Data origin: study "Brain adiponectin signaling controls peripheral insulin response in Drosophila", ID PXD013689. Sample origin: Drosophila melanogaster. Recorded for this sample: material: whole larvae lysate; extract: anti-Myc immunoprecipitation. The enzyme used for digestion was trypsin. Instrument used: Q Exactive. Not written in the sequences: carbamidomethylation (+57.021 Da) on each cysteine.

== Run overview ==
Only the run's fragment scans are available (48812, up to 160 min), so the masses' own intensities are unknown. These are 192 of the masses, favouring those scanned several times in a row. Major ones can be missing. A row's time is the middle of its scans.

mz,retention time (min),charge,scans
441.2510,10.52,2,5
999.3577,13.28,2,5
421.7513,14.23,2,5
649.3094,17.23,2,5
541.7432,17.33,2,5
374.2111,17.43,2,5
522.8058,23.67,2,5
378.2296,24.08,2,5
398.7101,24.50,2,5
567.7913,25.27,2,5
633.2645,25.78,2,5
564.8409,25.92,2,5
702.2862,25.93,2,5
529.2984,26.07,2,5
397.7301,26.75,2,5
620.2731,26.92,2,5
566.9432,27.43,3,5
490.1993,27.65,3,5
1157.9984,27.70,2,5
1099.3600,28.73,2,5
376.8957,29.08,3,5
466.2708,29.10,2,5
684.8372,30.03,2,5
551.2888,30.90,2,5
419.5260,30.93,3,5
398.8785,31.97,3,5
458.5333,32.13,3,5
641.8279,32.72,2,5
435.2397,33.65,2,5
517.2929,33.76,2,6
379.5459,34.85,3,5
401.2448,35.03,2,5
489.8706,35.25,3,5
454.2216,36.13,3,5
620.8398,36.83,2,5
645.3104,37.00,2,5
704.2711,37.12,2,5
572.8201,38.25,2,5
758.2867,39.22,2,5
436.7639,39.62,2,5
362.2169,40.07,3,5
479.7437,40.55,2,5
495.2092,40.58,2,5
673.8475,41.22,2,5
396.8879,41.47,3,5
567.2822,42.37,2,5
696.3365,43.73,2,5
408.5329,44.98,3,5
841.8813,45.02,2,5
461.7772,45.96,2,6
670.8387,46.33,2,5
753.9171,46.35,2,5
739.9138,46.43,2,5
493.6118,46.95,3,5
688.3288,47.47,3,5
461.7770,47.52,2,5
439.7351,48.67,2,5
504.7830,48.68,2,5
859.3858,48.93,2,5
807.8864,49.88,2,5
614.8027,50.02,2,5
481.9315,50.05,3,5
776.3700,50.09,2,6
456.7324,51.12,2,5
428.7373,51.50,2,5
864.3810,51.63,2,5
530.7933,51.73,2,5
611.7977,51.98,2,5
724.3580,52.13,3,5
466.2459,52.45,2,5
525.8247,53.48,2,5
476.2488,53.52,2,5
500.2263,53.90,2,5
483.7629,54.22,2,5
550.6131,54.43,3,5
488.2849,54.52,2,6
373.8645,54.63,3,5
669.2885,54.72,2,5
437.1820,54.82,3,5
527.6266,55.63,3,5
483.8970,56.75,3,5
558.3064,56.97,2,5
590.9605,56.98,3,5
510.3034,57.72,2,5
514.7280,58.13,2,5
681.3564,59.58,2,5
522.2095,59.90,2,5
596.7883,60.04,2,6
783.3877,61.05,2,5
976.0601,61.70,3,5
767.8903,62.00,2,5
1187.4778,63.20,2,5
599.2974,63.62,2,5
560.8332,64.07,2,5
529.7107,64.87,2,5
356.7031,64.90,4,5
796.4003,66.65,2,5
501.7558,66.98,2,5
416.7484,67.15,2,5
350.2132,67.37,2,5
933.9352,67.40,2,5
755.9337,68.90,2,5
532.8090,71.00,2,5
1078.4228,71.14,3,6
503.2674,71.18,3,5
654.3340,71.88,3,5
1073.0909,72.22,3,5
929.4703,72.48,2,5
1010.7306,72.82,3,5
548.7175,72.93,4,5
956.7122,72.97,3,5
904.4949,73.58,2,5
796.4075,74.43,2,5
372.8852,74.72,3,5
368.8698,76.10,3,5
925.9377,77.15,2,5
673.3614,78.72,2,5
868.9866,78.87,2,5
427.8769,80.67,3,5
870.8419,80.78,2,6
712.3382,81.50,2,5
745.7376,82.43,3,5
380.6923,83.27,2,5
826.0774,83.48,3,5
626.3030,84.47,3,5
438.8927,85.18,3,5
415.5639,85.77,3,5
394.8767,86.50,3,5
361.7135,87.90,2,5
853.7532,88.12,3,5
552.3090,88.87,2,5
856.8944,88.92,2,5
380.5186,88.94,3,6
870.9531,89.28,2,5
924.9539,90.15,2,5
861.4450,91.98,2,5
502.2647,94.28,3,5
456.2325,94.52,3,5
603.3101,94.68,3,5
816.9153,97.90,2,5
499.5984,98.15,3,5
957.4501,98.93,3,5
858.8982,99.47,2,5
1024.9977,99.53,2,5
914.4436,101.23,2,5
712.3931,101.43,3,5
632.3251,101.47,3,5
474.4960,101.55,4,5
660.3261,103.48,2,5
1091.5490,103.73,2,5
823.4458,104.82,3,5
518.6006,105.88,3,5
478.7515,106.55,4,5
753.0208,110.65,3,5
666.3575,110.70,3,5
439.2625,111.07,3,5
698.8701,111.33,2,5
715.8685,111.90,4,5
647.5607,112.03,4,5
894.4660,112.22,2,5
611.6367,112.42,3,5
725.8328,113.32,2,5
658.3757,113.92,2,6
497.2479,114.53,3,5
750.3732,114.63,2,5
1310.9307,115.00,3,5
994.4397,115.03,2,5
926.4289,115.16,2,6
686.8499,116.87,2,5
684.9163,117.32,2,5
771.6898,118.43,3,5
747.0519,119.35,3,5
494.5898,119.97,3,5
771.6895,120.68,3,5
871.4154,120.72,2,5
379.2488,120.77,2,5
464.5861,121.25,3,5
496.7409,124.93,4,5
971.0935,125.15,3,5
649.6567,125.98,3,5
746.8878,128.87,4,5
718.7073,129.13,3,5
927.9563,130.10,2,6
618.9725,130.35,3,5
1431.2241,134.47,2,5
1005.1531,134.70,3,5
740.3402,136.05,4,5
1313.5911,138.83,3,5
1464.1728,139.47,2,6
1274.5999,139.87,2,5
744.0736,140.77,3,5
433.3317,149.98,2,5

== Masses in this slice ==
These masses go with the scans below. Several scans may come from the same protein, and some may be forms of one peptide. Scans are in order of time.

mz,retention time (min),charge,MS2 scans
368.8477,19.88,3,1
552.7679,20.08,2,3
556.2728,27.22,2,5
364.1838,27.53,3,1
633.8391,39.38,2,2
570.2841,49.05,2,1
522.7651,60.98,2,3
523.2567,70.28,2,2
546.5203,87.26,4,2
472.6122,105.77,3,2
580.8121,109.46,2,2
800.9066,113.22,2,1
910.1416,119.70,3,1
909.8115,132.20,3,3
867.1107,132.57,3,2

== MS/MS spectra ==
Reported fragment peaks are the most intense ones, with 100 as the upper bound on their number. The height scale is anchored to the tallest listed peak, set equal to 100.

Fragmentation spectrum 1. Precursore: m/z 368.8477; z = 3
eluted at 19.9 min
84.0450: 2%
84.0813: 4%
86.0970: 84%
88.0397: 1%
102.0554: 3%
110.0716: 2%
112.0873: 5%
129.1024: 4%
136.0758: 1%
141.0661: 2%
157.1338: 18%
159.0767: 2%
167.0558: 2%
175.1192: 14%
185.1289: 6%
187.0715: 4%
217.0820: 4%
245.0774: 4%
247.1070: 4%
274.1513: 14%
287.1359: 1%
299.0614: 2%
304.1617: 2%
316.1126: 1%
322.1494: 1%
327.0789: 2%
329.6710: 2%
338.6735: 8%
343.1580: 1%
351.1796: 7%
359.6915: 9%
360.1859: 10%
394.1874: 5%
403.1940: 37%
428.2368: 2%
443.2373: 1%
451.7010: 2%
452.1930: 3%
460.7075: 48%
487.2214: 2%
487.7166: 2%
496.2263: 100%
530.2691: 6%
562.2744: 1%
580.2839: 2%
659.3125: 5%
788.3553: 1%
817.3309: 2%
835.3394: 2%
Peak labels:
| m/z | ion |
|---|---|
| 175.1192 | y1 +R |
| 304.1617 | y2 +E |
| 274.1513 | y4++ +SR |
| 338.6735 | y5++ +E |
| 403.1940 | y6++ +E |
| 460.7075 | y7++ +D |
| 496.2263 | y8++ +A |
| 185.1289 | b2 +LA |
| 287.1359 | y2-NH3 |
| 443.2373 | y3-NH3 |
| 530.2691 | y4-NH3 |
| 659.3125 | y5-NH3 |
| 329.6710 | y5-H2O++ |
| 788.3553 | y6-NH3 |
| 394.1874 | y6-H2O++ |
| 451.7010 | y7-H2O++ |
| 452.1930 | y7-NH3++ |
| 487.2214 | y8-H2O++ |
| 487.7166 | y8-NH3++ |
| 157.1338 | a2 |
| 159.0767 | AD-CO internal |
| 187.0715 | AD internal |
| 217.0820 | ES internal |
| 245.0774 | DE internal |
| 316.1126 | ADE internal |
| 84.0450 | E-H2O immonium |
| 86.0970 | L/I immonium |
| 88.0397 | D immonium |
| 102.0554 | E immonium |
| 112.0873 | R-NH3 immonium |
Proposed sequence: LADEESRER [99%]

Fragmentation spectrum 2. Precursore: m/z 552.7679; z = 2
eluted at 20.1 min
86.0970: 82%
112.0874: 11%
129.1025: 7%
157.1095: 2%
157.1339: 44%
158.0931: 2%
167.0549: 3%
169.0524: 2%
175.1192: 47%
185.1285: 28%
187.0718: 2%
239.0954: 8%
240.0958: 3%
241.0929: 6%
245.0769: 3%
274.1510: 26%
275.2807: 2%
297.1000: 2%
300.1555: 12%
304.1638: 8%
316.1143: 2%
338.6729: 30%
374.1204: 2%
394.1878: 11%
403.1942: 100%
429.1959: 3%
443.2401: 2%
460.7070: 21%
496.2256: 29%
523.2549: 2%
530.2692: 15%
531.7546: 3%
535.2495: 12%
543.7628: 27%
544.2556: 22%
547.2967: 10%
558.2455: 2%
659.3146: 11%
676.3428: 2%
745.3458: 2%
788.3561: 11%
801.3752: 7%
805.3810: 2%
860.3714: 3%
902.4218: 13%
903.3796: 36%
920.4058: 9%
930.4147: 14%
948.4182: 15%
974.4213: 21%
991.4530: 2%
The same neutral mass as scan 1, at another charge and at about the same time. Shared peaks include scan 1's b2, y1, y2, y4++, y5++, y6++, y7++ and y8++.
Peak labels:
| m/z | ion |
|---|---|
| 175.1192 | y1 +R |
| 304.1638 | y2 +E |
| 547.2967 | y4 +SR |
| 274.1510 | y4++ |
| 676.3428 | y5 +E |
| 338.6729 | y5++ |
| 805.3810 | y6 +E |
| 403.1942 | y6++ |
| 920.4058 | y7 +D |
| 460.7070 | y7++ |
| 991.4530 | y8 +A |
| 496.2256 | y8++ |
| 185.1285 | b2 +LA |
| 300.1555 | b3 +D |
| 429.1959 | b4 +E |
| 558.2455 | b5 +E |
| 801.3752 | b7 +SR |
| 930.4147 | b8 +E |
| 157.1095 | y1-H2O |
| 158.0931 | y1-NH3 |
| 443.2401 | y3-NH3 |
| 530.2692 | y4-NH3 |
| 659.3146 | y5-NH3 |
| 788.3561 | y6-NH3 |
| 394.1878 | y6-H2O++ |
| 903.3796 | y7-NH3 |
| 974.4213 | y8-NH3 |
| 157.1339 | a2 |
| 902.4218 | a8 |
| 543.7628 | prec-H2O++ |
| 544.2556 | prec-NH3++ |
| 187.0718 | AD internal |
| 245.0769 | DE internal |
| 316.1143 | ADE internal |
| 374.1204 | DEE internal |
| 86.0970 | L/I immonium |
| 112.0874 | R-NH3 immonium |
Proposed sequence: LADEESRER [99%]

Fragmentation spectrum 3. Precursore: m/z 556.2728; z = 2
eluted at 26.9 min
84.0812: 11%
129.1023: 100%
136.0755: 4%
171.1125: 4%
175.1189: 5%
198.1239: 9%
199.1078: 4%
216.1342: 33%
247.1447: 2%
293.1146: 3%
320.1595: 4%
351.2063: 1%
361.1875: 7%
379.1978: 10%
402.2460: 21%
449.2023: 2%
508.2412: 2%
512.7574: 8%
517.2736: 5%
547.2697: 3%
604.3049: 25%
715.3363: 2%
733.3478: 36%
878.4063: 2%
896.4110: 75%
Peak labels:
| m/z | ion |
|---|---|
| 175.1189 | y1 +R |
| 402.2460 | y4 +GVA |
| 517.2736 | y5 +D |
| 604.3049 | y6 +S |
| 733.3478 | y7 +E |
| 896.4110 | y8 +Y |
| 512.7574 | y9++ +K |
| 216.1342 | b2 +SK |
| 379.1978 | b3 +Y |
| 508.2412 | b4 +E |
| 715.3363 | y7-H2O |
| 878.4063 | y8-H2O |
| 198.1239 | b2-H2O |
| 199.1078 | b2-NH3 |
| 361.1875 | b3-H2O |
| 351.2063 | a3 |
| 547.2697 | prec-H2O++ |
| 171.1125 | VA internal |
| 293.1146 | YE internal |
| 84.0812 | K-NH3 immonium |
| 136.0755 | Y immonium |
Proposed sequence: SKYESDGVAR [99%]

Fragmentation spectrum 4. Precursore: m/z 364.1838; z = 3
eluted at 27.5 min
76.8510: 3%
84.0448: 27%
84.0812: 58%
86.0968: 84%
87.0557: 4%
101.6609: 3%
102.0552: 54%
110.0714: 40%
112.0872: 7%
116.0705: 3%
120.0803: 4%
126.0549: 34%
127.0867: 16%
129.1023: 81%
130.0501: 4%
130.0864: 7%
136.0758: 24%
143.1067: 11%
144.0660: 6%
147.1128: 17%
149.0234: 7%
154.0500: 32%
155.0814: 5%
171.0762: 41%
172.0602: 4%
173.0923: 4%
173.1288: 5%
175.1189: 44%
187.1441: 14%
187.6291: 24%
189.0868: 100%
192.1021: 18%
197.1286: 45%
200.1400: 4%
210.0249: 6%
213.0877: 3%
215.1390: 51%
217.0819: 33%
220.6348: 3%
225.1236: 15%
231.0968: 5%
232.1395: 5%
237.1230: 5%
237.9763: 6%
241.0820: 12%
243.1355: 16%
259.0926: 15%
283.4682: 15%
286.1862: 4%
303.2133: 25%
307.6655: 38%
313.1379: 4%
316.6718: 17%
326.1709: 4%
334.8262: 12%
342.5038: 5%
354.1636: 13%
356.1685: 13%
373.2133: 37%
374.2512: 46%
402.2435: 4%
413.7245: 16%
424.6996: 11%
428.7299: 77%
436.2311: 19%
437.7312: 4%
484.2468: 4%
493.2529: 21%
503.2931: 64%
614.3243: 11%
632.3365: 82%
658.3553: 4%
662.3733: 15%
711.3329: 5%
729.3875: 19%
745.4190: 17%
Peak labels:
| m/z | ion |
|---|---|
| 175.1189 | y1 +R |
| 303.2133 | y2 +K |
| 374.2512 | y3 +A |
| 187.6291 | y3++ |
| 503.2931 | y4 +E |
| 632.3365 | y5 +E |
| 316.6718 | y5++ |
| 745.4190 | y6 +L |
| 373.2133 | y6++ |
| 437.7312 | y7++ +E |
| 217.0819 | b2 +SE |
| 286.1862 | y2-NH3 |
| 614.3243 | y5-H2O |
| 307.6655 | y5-H2O++ |
| 428.7299 | y7-H2O++ |
| 493.2529 | y8-H2O++ |
| 189.0868 | a2 |
| 200.1400 | AK internal |
| 215.1390 | EL-CO internal |
| 225.1236 | EL-H2O internal |
| 231.0968 | EE-CO internal |
| 241.0820 | EE-H2O internal |
| 243.1355 | EL internal |
| 259.0926 | EE internal |
| 84.0448 | E-H2O immonium |
| 84.0812 | K-NH3 immonium |
| 86.0968 | L/I immonium |
| 102.0552 | E immonium |
| 112.0872 | R-NH3 immonium |
Proposed sequence: SEELEEAKR [99%]

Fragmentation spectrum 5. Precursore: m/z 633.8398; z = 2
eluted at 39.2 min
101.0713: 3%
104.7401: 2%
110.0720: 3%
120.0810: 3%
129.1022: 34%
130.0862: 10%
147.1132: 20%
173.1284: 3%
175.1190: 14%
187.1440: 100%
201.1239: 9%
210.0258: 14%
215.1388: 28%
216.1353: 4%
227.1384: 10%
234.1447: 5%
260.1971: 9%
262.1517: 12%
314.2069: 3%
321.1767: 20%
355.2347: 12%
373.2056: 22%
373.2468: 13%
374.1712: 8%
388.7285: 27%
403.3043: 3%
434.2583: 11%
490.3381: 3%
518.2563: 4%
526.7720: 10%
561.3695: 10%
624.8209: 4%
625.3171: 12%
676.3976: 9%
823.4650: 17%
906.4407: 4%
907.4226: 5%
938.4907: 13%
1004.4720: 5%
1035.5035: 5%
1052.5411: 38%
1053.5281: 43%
Peak labels:
| m/z | ion |
|---|---|
| 147.1132 | y1 +K |
| 403.3043 | y3 +KK |
| 490.3381 | y4 +S |
| 561.3695 | y5 +A |
| 676.3976 | y6 +D |
| 823.4650 | y7 +F |
| 938.4907 | y8 +D |
| 1052.5411 | y9 +N |
| 526.7720 | y9++ |
| 215.1388 | b2 +TL |
| 129.1022 | y1-H2O |
| 130.0862 | y1-NH3 |
| 1035.5035 | y9-NH3 |
| 518.2563 | y9-NH3++ |
| 187.1440 | a2 |
| 624.8209 | prec-H2O++ |
| 625.3171 | prec-NH3++ |
| 216.1353 | SK internal |
| 120.0810 | F immonium |
Proposed sequence: TLNDFDASKKK [99%]

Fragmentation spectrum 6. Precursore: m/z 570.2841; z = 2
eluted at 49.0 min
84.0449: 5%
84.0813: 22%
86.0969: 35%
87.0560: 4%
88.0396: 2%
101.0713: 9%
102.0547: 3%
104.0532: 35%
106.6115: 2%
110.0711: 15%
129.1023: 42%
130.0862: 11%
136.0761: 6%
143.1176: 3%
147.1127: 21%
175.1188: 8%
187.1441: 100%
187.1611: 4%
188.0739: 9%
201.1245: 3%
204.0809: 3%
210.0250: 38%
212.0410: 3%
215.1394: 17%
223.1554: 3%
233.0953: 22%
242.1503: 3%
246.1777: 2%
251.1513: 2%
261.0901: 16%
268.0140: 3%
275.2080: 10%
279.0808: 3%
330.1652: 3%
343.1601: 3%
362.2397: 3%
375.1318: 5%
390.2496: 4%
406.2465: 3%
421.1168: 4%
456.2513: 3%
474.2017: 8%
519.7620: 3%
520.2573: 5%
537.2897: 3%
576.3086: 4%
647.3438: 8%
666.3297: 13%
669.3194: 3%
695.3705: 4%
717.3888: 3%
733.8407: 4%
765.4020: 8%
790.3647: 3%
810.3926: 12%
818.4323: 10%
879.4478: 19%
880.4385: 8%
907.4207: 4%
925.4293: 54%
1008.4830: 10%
Relative to scan 5, the neutral mass is about 127.11 Da lighter. Recurring here: that scan's b2 and y1. Moved by the same mass: scan 5's y9 to 925.4293 (y8 here).
Peak labels:
| m/z | ion |
|---|---|
| 147.1127 | y1 +K |
| 275.2080 | y2 +K |
| 362.2397 | y3 +S |
| 695.3705 | y6 +FDA |
| 810.3926 | y7 +D |
| 925.4293 | y8 +N(+0.98) |
| 519.7620 | y9++ +L |
| 215.1394 | b2 +TL |
| 330.1652 | b3 +N(+0.98) |
| 129.1023 | y1-H2O |
| 130.0862 | y1-NH3 |
| 907.4207 | y8-H2O |
| 187.1441 | a2 |
| 84.0813 | K-NH3 immonium |
| 86.0969 | L/I immonium |
| 88.0396 | D immonium |
Proposed sequence: TLN(+0.98)DFDASKK [99%]

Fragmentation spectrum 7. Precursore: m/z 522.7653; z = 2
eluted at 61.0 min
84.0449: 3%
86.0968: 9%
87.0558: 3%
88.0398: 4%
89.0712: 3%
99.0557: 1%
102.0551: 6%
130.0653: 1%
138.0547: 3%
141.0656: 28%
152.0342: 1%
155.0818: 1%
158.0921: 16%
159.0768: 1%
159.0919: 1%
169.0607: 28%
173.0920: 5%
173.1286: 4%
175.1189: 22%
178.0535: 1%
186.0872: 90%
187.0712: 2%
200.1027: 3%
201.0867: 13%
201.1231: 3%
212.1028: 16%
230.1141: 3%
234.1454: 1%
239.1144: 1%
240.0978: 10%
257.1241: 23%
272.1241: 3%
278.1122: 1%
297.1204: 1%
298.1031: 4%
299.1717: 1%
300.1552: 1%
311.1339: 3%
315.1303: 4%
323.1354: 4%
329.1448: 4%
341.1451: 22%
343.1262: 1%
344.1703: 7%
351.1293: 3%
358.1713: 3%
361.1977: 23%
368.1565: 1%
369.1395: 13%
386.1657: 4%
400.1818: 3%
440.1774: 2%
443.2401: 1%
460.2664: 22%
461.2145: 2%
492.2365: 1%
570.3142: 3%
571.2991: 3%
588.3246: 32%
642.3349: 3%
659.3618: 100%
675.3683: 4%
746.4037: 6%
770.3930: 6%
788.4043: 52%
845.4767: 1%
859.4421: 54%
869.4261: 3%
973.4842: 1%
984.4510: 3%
Peak labels:
| m/z | ion |
|---|---|
| 175.1189 | y1 +R |
| 361.1977 | y2 +W |
| 460.2664 | y3 +V |
| 588.3246 | y4 +Q |
| 659.3618 | y5 +A |
| 788.4043 | y6 +E |
| 859.4421 | y7 +A |
| 973.4842 | y8 +N |
| 186.0872 | b2 +AN |
| 257.1241 | b3 +A |
| 386.1657 | b4 +E |
| 344.1703 | y2-NH3 |
| 443.2401 | y3-NH3 |
| 570.3142 | y4-H2O |
| 571.2991 | y4-NH3 |
| 642.3349 | y5-NH3 |
| 770.3930 | y6-H2O |
| 169.0607 | b2-NH3 |
| 239.1144 | b3-H2O |
| 240.0978 | b3-NH3 |
| 368.1565 | b4-H2O |
| 369.1395 | b4-NH3 |
| 440.1774 | b5-NH3 |
| 158.0921 | a2 |
| 358.1713 | a4 |
| 173.0920 | AE-CO internal |
| 200.1027 | AQ internal |
| 201.0867 | AE internal |
| 272.1241 | AEA internal |
| 297.1204 | NAE-H2O internal |
| 299.1717 | AQV internal |
| 311.1339 | EAQ-H2O internal |
| 315.1303 | NAE internal |
| 329.1448 | EAQ internal |
| 400.1818 | AEAQ internal |
| 84.0449 | E-H2O immonium |
| 87.0558 | N immonium |
| 102.0551 | E immonium |
| 159.0919 | W immonium |
Proposed sequence: ANAEAQVWR [99%]

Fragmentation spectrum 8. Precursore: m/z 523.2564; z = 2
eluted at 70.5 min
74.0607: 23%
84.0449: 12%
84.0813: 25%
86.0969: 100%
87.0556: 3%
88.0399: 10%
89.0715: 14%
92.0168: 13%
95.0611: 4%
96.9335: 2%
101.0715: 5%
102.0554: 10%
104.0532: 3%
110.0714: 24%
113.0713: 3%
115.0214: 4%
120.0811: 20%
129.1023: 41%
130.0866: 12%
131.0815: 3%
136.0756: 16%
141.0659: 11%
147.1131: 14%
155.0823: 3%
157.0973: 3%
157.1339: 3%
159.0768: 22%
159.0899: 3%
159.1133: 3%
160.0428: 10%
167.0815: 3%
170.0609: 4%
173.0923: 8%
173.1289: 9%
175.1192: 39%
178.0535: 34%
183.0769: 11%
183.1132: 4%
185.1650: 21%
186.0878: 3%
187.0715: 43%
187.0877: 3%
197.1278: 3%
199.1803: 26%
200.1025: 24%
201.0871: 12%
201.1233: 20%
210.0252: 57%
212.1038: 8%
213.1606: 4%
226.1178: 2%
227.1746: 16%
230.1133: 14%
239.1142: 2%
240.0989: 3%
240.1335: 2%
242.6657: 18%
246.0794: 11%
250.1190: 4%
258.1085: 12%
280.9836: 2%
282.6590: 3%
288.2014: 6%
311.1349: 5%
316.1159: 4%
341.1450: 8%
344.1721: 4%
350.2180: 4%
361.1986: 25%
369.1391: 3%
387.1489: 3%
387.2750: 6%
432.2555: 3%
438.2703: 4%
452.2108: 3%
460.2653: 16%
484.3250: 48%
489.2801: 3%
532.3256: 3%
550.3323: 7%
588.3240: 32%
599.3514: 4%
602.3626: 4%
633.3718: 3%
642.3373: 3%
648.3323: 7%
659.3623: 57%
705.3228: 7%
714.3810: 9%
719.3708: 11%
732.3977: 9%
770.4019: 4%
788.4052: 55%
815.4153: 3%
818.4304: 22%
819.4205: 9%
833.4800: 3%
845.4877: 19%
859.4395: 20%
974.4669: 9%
Relative to scan 7, the neutral mass is about 0.98 Da heavier. Recurring here: scan 7's y1, y2, y3, y4, y5, y6 and y7. Shifted by that mass: that scan's b2 to 187.0715, b3 to 258.1085, b4 to 387.1489, y8 to 974.4669.
Peak labels:
| m/z | ion |
|---|---|
| 175.1192 | y1 +R |
| 361.1986 | y2 +W |
| 460.2653 | y3 +V |
| 588.3240 | y4 +Q |
| 659.3623 | y5 +A |
| 788.4052 | y6 +E |
| 859.4395 | y7 +A |
| 974.4669 | y8 +N(+0.98) |
| 187.0715 | b2 +AN(+0.98) |
| 258.1085 | b3 +A |
| 387.1489 | b4 +E |
| 344.1721 | y2-NH3 |
| 642.3373 | y5-NH3 |
| 770.4019 | y6-H2O |
| 240.0989 | b3-H2O |
| 369.1391 | b4-H2O |
| 159.0768 | a2 |
| 230.1133 | a3 |
| 316.1159 | N(+0.98)AE internal |
| 84.0449 | E-H2O immonium |
| 101.0715 | Q immonium |
| 102.0554 | E immonium |
| 159.0899 | W immonium |
Proposed sequence: AN(+0.98)AEAQVWR [99%]

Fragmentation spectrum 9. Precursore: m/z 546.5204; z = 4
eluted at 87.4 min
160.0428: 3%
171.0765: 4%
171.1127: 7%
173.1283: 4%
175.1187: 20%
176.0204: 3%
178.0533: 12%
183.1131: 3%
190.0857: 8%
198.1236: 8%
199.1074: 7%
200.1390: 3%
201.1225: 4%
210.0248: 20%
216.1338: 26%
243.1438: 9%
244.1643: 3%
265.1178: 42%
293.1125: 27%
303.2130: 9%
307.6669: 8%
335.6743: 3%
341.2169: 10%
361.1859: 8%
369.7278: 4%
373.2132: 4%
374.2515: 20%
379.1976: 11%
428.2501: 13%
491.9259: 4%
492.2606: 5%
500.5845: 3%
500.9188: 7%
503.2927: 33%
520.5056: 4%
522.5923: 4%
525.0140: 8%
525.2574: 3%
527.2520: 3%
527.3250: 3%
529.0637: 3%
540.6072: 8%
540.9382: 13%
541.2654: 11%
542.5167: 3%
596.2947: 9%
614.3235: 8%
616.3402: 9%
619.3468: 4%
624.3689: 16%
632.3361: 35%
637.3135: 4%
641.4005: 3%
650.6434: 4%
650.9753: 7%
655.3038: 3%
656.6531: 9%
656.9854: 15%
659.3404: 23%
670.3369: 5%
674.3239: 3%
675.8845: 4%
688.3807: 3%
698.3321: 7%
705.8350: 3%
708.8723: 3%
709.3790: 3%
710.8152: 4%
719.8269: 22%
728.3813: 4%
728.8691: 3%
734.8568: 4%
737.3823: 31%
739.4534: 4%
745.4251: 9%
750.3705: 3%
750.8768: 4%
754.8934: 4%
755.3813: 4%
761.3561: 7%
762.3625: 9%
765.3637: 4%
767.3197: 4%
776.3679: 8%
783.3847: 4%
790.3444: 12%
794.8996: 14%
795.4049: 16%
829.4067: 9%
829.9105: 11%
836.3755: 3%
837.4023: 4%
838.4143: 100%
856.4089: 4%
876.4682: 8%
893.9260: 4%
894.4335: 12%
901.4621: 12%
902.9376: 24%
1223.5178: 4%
Against scan 3, this peptide measures about 1071.52 Da heavier. The peaks in common include that scan's b2, b3 and y1.
Peak labels:
| m/z | ion |
|---|---|
| 175.1187 | y1 +R |
| 303.2130 | y2 +K |
| 374.2515 | y3 +A |
| 503.2927 | y4 +E |
| 632.3361 | y5 +E |
| 745.4251 | y6 +L |
| 373.2132 | y6++ |
| 659.3404 | y11++ |
| 708.8723 | y12++ +V |
| 737.3823 | y13++ +G |
| 491.9259 | y13+++ |
| 794.8996 | y14++ +D |
| 838.4143 | y15++ +S |
| 902.9376 | y16++ +E |
| 656.6531 | y17+++ +Y |
| 216.1338 | b2 +SK |
| 379.1976 | b3 +Y |
| 767.3197 | b7 |
| 655.3038 | b12++ |
| 719.8269 | b13++ +E |
| 776.3679 | b14++ +L |
| 243.1438 | y4-H2O++ |
| 614.3235 | y5-H2O |
| 307.6669 | y5-H2O++ |
| 728.8691 | y13-NH3++ |
| 829.4067 | y15-H2O++ |
| 893.9260 | y16-H2O++ |
| 198.1236 | b2-H2O |
| 199.1074 | b2-NH3 |
| 361.1859 | b3-H2O |
| 710.8152 | b13-H2O++ |
| 171.1127 | VA internal |
| 200.1390 | AK internal |
| 265.1178 | YE-CO internal |
| 293.1125 | YE internal |
| 492.2606 | y13+++ isotope |
| 656.9854 | y17+++ isotope |
| 709.3790 | y12++ isotope |
| 795.4049 | y14++ isotope |
| 829.9105 | y15-H2O++ isotope |
Proposed sequence: SKYESDGVARSEELEEAKR [99%]

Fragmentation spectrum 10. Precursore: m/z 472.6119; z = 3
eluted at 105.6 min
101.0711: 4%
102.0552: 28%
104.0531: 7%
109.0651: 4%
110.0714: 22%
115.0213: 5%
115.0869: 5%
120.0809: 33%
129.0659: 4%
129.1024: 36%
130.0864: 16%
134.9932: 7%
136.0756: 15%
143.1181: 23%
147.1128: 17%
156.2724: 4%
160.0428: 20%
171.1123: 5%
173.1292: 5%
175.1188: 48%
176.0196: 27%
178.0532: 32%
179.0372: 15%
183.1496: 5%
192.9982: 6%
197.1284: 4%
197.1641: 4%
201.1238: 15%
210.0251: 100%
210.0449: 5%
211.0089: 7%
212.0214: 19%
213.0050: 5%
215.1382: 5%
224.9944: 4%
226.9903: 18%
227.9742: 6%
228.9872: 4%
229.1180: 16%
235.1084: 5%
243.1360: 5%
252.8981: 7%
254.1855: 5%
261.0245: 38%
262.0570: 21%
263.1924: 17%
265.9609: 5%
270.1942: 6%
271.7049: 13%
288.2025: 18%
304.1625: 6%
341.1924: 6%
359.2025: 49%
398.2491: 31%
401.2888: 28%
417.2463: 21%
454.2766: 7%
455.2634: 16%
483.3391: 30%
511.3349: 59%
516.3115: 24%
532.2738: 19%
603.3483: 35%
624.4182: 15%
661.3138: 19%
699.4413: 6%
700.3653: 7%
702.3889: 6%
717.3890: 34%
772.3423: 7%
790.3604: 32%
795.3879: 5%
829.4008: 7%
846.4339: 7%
Peak labels:
| m/z | ion |
|---|---|
| 175.1188 | y1 +R |
| 288.2025 | y2 +L |
| 401.2888 | y3 +L |
| 516.3115 | y4 +D |
| 603.3483 | y5 +S |
| 717.3890 | y6 +N |
| 359.2025 | y6++ |
| 846.4339 | y7 +E |
| 129.1024 | b2++ +KK |
| 699.4413 | b6 |
| 270.1942 | y2-H2O |
| 700.3653 | y6-NH3 |
| 829.4008 | y7-NH3 |
| 102.0552 | E immonium |
Proposed sequence: KKLSIENSDLLR [99%]

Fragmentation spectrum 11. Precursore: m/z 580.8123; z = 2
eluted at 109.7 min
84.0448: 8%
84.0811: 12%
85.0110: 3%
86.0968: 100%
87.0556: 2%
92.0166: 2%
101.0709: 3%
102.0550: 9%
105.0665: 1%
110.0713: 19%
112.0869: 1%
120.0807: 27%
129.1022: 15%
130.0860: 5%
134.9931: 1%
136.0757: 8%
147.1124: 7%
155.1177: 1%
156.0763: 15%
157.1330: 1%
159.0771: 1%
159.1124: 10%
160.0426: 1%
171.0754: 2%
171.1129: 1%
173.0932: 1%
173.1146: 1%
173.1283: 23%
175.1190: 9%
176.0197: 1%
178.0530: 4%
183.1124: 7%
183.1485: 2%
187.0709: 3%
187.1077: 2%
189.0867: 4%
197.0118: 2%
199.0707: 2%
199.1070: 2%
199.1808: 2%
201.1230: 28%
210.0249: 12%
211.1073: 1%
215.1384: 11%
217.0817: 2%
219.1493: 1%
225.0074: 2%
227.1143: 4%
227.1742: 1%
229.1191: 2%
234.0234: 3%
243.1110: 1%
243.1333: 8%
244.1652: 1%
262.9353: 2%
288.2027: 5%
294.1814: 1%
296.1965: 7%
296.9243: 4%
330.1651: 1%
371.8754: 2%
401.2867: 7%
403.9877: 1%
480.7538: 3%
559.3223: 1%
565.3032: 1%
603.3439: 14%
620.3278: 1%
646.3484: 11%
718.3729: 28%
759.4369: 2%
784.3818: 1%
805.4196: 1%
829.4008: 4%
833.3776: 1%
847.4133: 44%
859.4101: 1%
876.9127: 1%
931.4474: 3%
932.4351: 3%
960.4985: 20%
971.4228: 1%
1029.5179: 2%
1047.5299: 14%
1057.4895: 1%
Relative to scan 10, this peptide measures about 255.20 Da lighter. Recurring here: that scan's y1, y2, y3 and y5.
Peak labels:
| m/z | ion |
|---|---|
| 175.1190 | y1 +R |
| 288.2027 | y2 +L |
| 401.2867 | y3 +L |
| 603.3439 | y5 +SD |
| 718.3729 | y6 +N(+0.98) |
| 847.4133 | y7 +E |
| 960.4985 | y8 +I |
| 480.7538 | y8++ |
| 1047.5299 | y9 +S |
| 201.1230 | b2 +LS |
| 829.4008 | y7-H2O |
| 1029.5179 | y9-H2O |
| 183.1124 | b2-H2O |
| 296.1965 | b3-H2O |
| 173.1283 | a2 |
| 199.1808 | LL-CO internal |
| 215.1384 | IE-CO internal |
| 227.1742 | LL internal |
| 229.1191 | DL internal |
| 243.1333 | IE internal |
| 330.1651 | SIE internal |
| 84.0448 | E-H2O immonium |
| 86.0968 | L/I immonium |
| 102.0550 | E immonium |
| 112.0869 | R-NH3 immonium |
Proposed sequence: LSIEN(+0.98)SDLLR [99%]

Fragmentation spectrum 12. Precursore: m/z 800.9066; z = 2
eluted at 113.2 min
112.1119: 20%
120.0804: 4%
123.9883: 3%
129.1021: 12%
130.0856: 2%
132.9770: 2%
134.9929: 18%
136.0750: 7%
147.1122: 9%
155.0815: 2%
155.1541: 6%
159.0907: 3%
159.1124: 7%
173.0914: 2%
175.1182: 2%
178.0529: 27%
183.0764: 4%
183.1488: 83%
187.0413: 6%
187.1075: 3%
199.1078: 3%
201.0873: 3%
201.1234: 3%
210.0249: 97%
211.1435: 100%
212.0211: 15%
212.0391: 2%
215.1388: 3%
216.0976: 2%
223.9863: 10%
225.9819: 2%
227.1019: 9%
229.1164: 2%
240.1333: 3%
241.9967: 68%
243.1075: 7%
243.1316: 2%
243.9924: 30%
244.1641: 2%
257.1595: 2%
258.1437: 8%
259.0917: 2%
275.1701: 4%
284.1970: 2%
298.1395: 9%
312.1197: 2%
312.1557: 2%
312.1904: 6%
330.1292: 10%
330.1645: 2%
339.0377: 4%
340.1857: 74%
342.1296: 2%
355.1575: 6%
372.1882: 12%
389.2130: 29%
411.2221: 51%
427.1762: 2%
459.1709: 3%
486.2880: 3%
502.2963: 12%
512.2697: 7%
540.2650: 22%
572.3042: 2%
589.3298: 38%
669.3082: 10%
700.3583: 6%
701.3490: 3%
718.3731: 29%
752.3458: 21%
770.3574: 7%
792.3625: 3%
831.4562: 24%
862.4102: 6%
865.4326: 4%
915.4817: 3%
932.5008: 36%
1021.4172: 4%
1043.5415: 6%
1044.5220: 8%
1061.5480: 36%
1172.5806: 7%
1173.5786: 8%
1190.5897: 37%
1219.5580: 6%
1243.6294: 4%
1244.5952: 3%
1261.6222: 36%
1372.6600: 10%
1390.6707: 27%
Peak labels:
| m/z | ion |
|---|---|
| 147.1122 | y1 +K |
| 275.1701 | y2 +Q |
| 389.2130 | y3 +N |
| 502.2963 | y4 +L |
| 589.3298 | y5 +S |
| 718.3731 | y6 +E |
| 831.4562 | y7 +I |
| 932.5008 | y8 +T |
| 1061.5480 | y9 +E |
| 1190.5897 | y10 +E |
| 1261.6222 | y11 +A |
| 1390.6707 | y12 +E |
| 211.1435 | b2 +(+26.02)-LA |
| 340.1857 | b3 +E |
| 411.2221 | b4 +A |
| 540.2650 | b5 +E |
| 669.3082 | b6 +E |
| 770.3574 | b7 +T |
| 129.1021 | y1-H2O |
| 130.0856 | y1-NH3 |
| 257.1595 | y2-H2O |
| 258.1437 | y2-NH3 |
| 372.1882 | y3-NH3 |
| 572.3042 | y5-NH3 |
| 700.3583 | y6-H2O |
| 701.3490 | y6-NH3 |
| 915.4817 | y8-NH3 |
| 1043.5415 | y9-H2O |
| 1044.5220 | y9-NH3 |
| 1172.5806 | y10-H2O |
| 1244.5952 | y11-NH3 |
| 1372.6600 | y12-H2O |
| 752.3458 | b7-H2O |
| 865.4326 | b8-H2O |
| 112.1119 | a1 |
| 183.1488 | a2 |
| 312.1904 | a3 |
| 512.2697 | a5 |
| 173.0914 | AE-CO internal |
| 183.0764 | AE-H2O internal |
| 201.0873 | AE internal |
| 201.1234 | SL internal |
| 215.1388 | TI internal |
| 243.1075 | NQ internal |
| 243.1316 | IE internal |
| 259.0917 | EE internal |
| 312.1197 | EAE-H2O internal |
| 312.1557 | IES-H2O internal |
| 330.1292 | EAE internal |
| 330.1645 | IES internal |
| 459.1709 | EAEE internal |
| 1173.5786 | y10-H2O isotope |
Proposed sequence: (+26.02)-LAEAEETIESLNQK [90%]

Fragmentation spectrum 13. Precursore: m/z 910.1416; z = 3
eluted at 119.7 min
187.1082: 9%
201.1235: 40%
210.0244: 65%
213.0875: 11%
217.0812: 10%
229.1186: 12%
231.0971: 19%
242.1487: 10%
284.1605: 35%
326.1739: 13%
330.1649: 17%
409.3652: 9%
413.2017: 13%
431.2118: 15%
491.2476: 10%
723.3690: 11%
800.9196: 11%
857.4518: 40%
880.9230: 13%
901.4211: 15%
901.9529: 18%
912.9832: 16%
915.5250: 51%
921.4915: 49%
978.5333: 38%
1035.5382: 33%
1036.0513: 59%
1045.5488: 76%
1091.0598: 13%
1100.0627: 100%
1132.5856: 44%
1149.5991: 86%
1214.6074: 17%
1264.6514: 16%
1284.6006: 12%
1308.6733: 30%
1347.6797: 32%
Peak labels:
| m/z | ion |
|---|---|
| 915.5250 | y9 |
| 800.9196 | y15++ |
| 857.4518 | y16++ +L |
| 921.4915 | y17++ +Q |
| 1035.5382 | y19++ +DL |
| 1100.0627 | y20++ +E |
| 1149.5991 | y21++ +V |
| 1264.6514 | y23++ +TE |
| 201.1235 | b2 +LS |
| 431.2118 | b4 +TE |
| 912.9832 | y17-NH3++ |
| 1091.0598 | y20-H2O++ |
| 284.1605 | b3-H2O |
| 413.2017 | b4-H2O |
| 213.0875 | TE-H2O internal |
| 229.1186 | EV internal |
| 231.0971 | TE internal |
| 242.1487 | LQ internal |
| 330.1649 | TEV internal |
Proposed sequence: LSTEVEDLQLEVDRAN(+0.98)AIANAAEKK [85%]; alternatively another sequence or form [15%]

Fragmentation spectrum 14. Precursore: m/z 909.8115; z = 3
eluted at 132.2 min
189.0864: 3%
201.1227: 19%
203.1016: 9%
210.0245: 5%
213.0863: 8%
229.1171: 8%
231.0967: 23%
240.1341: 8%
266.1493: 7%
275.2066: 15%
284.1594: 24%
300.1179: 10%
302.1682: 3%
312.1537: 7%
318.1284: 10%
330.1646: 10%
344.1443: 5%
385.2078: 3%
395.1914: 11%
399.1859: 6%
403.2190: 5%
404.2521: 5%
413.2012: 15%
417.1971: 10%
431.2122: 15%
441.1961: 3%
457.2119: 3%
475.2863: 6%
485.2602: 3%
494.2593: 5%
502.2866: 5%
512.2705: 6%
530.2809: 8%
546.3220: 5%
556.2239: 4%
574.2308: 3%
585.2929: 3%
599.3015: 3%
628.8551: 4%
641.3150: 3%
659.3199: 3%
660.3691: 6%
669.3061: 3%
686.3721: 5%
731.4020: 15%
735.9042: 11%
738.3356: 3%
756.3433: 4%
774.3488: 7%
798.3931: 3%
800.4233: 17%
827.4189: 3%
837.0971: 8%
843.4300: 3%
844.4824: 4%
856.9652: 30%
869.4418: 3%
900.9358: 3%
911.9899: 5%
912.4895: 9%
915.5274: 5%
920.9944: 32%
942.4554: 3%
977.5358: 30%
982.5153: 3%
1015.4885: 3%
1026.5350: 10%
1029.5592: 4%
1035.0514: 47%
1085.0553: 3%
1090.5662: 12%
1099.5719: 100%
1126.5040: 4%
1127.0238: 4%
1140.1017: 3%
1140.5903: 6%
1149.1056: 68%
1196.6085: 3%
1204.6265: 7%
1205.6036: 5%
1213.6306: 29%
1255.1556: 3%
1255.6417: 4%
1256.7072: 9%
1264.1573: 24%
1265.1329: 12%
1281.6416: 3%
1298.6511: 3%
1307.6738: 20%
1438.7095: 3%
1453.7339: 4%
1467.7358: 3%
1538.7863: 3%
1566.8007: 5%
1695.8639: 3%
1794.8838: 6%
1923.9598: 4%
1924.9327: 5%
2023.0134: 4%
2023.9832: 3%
Against scan 13, this peptide measures about 0.99 Da lighter. The peaks in common include that scan's b2, b4 and y9. Moved by the same mass, divided by the ion's charge: that scan's y15++ to 800.4233, y16++ to 856.9652, y17++ to 920.9944, y19++ to 1035.0514, y20++ to 1099.5719.
Peak labels:
| m/z | ion |
|---|---|
| 275.2066 | y2 +KK |
| 404.2521 | y3 +E |
| 475.2863 | y4 +A |
| 546.3220 | y5 +A |
| 660.3691 | y6 +N |
| 731.4020 | y7 +A |
| 844.4824 | y8 +I |
| 915.5274 | y9 +A |
| 1029.5592 | y10 +N |
| 1256.7072 | y12 +RA |
| 628.8551 | y12++ |
| 686.3721 | y13++ +D |
| 735.9042 | y14++ +V |
| 800.4233 | y15++ +E |
| 856.9652 | y16++ +L |
| 920.9944 | y17++ +Q |
| 977.5358 | y18++ +L |
| 1035.0514 | y19++ +D |
| 1099.5719 | y20++ +E |
| 1149.1056 | y21++ +V |
| 1213.6306 | y22++ +E |
| 1264.1573 | y23++ +T |
| 1307.6738 | y24++ +S |
| 201.1227 | b2 +LS |
| 302.1682 | b3 +T |
| 431.2122 | b4 +E |
| 530.2809 | b5 +V |
| 659.3199 | b6 +E |
| 774.3488 | b7 +D |
| 1015.4885 | b9 +LQ |
| 911.9899 | y17-H2O++ |
| 912.4895 | y17-NH3++ |
| 1026.5350 | y19-NH3++ |
| 1090.5662 | y20-H2O++ |
| 1140.1017 | y21-H2O++ |
| 1140.5903 | y21-NH3++ |
| 1204.6265 | y22-H2O++ |
| 1255.1556 | y23-H2O++ |
| 1255.6417 | y23-NH3++ |
| 1298.6511 | y24-H2O++ |
| 284.1594 | b3-H2O |
| 413.2012 | b4-H2O |
| 512.2705 | b5-H2O |
| 641.3150 | b6-H2O |
| 756.3433 | b7-H2O |
| 1794.8838 | b16-H2O |
| 403.2190 | a4 |
| 502.2866 | a5 |
| 189.0864 | ST internal |
| 203.1016 | TE-CO internal |
| 213.0863 | TE-H2O internal |
| 229.1171 | EV internal |
| 231.0967 | TE internal |
| 300.1179 | STE-H2O internal |
| 312.1537 | TEV-H2O internal |
| 318.1284 | STE internal |
| 330.1646 | TEV internal |
| 344.1443 | VED internal |
| 417.1971 | STEV internal |
| 457.2119 | DRAN internal |
Proposed sequence: LSTEVEDLQLEVDRANAIANAAEKK [99%]

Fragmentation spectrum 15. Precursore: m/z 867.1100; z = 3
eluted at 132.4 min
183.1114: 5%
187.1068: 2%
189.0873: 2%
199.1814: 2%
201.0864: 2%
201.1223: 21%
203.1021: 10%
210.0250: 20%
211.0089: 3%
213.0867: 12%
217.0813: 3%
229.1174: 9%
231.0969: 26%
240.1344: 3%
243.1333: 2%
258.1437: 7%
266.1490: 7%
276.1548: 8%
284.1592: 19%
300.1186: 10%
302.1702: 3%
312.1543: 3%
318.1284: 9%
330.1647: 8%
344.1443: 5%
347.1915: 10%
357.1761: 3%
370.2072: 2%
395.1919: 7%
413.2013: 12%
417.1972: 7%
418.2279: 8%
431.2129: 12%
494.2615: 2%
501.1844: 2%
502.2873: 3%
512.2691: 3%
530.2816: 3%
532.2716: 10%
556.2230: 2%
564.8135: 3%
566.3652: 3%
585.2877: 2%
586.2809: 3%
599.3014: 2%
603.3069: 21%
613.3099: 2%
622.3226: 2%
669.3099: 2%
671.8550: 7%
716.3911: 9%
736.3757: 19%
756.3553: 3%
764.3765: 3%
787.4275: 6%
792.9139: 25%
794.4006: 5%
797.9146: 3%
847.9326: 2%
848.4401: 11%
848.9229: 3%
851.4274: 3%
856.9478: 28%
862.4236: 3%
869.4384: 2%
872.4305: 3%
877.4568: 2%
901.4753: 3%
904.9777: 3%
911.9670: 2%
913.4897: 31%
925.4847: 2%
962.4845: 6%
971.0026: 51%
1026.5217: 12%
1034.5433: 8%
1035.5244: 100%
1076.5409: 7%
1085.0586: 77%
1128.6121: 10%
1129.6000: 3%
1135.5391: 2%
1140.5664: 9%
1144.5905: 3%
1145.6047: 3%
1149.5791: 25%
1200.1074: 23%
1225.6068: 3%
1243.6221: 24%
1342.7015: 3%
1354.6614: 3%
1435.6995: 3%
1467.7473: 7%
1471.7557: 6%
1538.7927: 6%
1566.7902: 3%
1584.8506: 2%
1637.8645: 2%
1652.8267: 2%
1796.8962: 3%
Compared with scan 14, this peptide measures about 128.10 Da lighter. The peaks in common include that scan's b2, b3, b4 and b5. Moved by the same mass: that scan's y3 to 276.1548 (y2 here), y4 to 347.1915 (y3 here), y5 to 418.2279 (y4 here), y6 to 532.2716 (y5 here), y7 to 603.3069 (y6 here).
Peak labels:
| m/z | ion |
|---|---|
| 276.1548 | y2 +EK |
| 347.1915 | y3 +A |
| 418.2279 | y4 +A |
| 532.2716 | y5 +N |
| 603.3069 | y6 +A |
| 716.3911 | y7 +I |
| 787.4275 | y8 +A |
| 901.4753 | y9 +N |
| 1128.6121 | y11 +RA |
| 564.8135 | y11++ |
| 622.3226 | y12++ +D |
| 1342.7015 | y13 +V |
| 671.8550 | y13++ |
| 1471.7557 | y14 +E |
| 736.3757 | y14++ |
| 792.9139 | y15++ +L |
| 856.9478 | y16++ +Q |
| 913.4897 | y17++ +L |
| 971.0026 | y18++ +D |
| 1035.5244 | y19++ +E |
| 1085.0586 | y20++ +V |
| 1149.5791 | y21++ +E |
| 1200.1074 | y22++ +T |
| 201.1223 | b2 +LS |
| 302.1702 | b3 +T |
| 431.2129 | b4 +E |
| 530.2816 | b5 +V |
| 258.1437 | y2-H2O |
| 330.1647 | y3-NH3 |
| 586.2809 | y6-NH3 |
| 613.3099 | y12-H2O++ |
| 848.4401 | y16-NH3++ |
| 904.9777 | y17-NH3++ |
| 962.4845 | y18-NH3++ |
| 1026.5217 | y19-H2O++ |
| 1076.5409 | y20-NH3++ |
| 1140.5664 | y21-H2O++ |
| 183.1114 | b2-H2O |
| 284.1592 | b3-H2O |
| 413.2013 | b4-H2O |
| 512.2691 | b5-H2O |
| 502.2873 | a5 |
| 189.0873 | ST internal |
| 201.0864 | AE internal |
| 203.1021 | TE-CO internal |
| 213.0867 | TE-H2O internal |
| 229.1174 | EV internal |
| 231.0969 | TE internal |
| 243.1333 | LE internal |
| 300.1186 | STE-H2O internal |
| 318.1284 | STE internal |
| 344.1443 | VED internal |
| 357.1761 | DLQ internal |
| 370.2072 | ANAI internal |
| 417.1972 | STEV internal |
Proposed sequence: LSTEVEDLQLEVDRANAIANAAEK [99%]

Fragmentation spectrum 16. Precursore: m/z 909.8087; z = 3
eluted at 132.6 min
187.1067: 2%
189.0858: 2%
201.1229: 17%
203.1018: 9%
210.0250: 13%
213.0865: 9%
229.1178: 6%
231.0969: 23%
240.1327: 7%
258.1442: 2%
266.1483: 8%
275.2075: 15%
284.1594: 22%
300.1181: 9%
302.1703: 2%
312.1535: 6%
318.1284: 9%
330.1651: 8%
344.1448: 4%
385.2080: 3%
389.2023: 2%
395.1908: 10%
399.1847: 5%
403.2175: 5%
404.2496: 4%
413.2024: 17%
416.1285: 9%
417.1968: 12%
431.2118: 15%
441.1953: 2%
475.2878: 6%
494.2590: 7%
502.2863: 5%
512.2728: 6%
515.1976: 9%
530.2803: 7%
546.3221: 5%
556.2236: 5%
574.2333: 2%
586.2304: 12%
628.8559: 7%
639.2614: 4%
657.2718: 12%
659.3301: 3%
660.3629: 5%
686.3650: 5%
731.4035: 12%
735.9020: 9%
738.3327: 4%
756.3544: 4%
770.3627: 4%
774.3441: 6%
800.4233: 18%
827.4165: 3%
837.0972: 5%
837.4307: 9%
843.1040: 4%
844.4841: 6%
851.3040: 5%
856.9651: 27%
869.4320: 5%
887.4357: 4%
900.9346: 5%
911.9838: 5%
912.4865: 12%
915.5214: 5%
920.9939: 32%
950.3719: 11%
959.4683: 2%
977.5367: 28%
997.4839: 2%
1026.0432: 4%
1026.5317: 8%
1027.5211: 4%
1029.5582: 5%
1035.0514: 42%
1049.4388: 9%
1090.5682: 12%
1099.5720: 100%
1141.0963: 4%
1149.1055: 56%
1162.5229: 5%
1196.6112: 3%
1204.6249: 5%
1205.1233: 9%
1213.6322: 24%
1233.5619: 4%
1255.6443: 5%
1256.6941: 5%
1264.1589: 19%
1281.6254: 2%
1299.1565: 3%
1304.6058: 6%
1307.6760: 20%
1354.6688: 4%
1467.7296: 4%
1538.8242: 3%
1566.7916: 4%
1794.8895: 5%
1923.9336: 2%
The same precursor as scan 14 and at about the same time. Shared peaks include scan 14's y17++, y18++, y19++, y20++, y21++, y22++, y23++ and y24++.
Peak labels:
| m/z | ion |
|---|---|
| 275.2075 | y2 +KK |
| 404.2496 | y3 +E |
| 475.2878 | y4 +A |
| 546.3221 | y5 +A |
| 660.3629 | y6 +N |
| 731.4035 | y7 +A |
| 844.4841 | y8 +I |
| 915.5214 | y9 +A |
| 1029.5582 | y10 +N |
| 1256.6941 | y12 +RA |
| 628.8559 | y12++ |
| 686.3650 | y13++ +D |
| 735.9020 | y14++ +V |
| 800.4233 | y15++ +E |
| 856.9651 | y16++ +L |
| 920.9939 | y17++ +Q |
| 977.5367 | y18++ +L |
| 1035.0514 | y19++ +D |
| 1099.5720 | y20++ +E |
| 1149.1055 | y21++ +V |
| 1213.6322 | y22++ +E |
| 1264.1589 | y23++ +T |
| 843.1040 | y23+++ |
| 1307.6760 | y24++ +S |
| 201.1229 | b2 +LS |
| 302.1703 | b3 +T |
| 431.2118 | b4 +E |
| 530.2803 | b5 +V |
| 659.3301 | b6 +E |
| 774.3441 | b7 +D |
| 887.4357 | b8 +L |
| 911.9838 | y17-H2O++ |
| 912.4865 | y17-NH3++ |
| 1026.0432 | y19-H2O++ |
| 1026.5317 | y19-NH3++ |
| 1090.5682 | y20-H2O++ |
| 1204.6249 | y22-H2O++ |
| 1205.1233 | y22-NH3++ |
| 1255.6443 | y23-NH3++ |
| 1299.1565 | y24-NH3++ |
| 284.1594 | b3-H2O |
| 413.2024 | b4-H2O |
| 512.2728 | b5-H2O |
| 869.4320 | b8-H2O |
| 997.4839 | b9-H2O |
| 1794.8895 | b16-H2O |
| 403.2175 | a4 |
| 502.2863 | a5 |
| 189.0858 | ST internal |
| 203.1018 | TE-CO internal |
| 213.0865 | TE-H2O internal |
| 229.1178 | EV internal |
| 231.0969 | TE internal |
| 240.1327 | EK-H2O internal |
| 258.1442 | EK internal |
| 300.1181 | STE-H2O internal |
| 312.1535 | TEV-H2O internal |
| 318.1284 | STE internal |
| 330.1651 | TEV internal |
| 344.1448 | VED internal |
| 417.1968 | STEV internal |
Proposed sequence: LSTEVEDLQLEVDRANAIANAAEKK [99%]

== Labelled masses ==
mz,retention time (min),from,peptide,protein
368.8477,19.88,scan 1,LADEESRER,Mhc
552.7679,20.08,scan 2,LADEESRER,Mhc
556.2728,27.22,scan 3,SKYESDGVAR,Mhc
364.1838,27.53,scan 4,SEELEEAKR,Mhc
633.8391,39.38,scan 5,TLNDFDASKKK,Mhc
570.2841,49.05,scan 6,TLN(+0.98)DFDASKK,Mhc
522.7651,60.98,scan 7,ANAEAQVWR,Mhc
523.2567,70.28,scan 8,AN(+0.98)AEAQVWR,Mhc
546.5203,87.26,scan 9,SKYESDGVARSEELEEAKR,Mhc
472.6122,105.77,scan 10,KKLSIENSDLLR,Mhc
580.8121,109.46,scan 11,LSIEN(+0.98)SDLLR,Mhc
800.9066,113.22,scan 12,(+26.02)-LAEAEETIESLNQK,Mhc
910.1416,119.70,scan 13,LSTEVEDLQLEVDRAN(+0.98)AIANAAEKK,Mhc
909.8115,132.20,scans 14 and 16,LSTEVEDLQLEVDRANAIANAAEKK,Mhc
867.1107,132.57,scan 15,LSTEVEDLQLEVDRANAIANAAEK,Mhc

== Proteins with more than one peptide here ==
- Scans 1, 2, 3, 4, 5, 6, 7, 8, 9, 10, 11, 12, 13, 14, 15 and 16: 12 peptides of Myosin heavy chain, muscle (Mhc, P05661). These scans cover residues 1268-1288, 1317-1325, 1363-1390, 1396-1409 and 1420-1444 of its 1962 residues.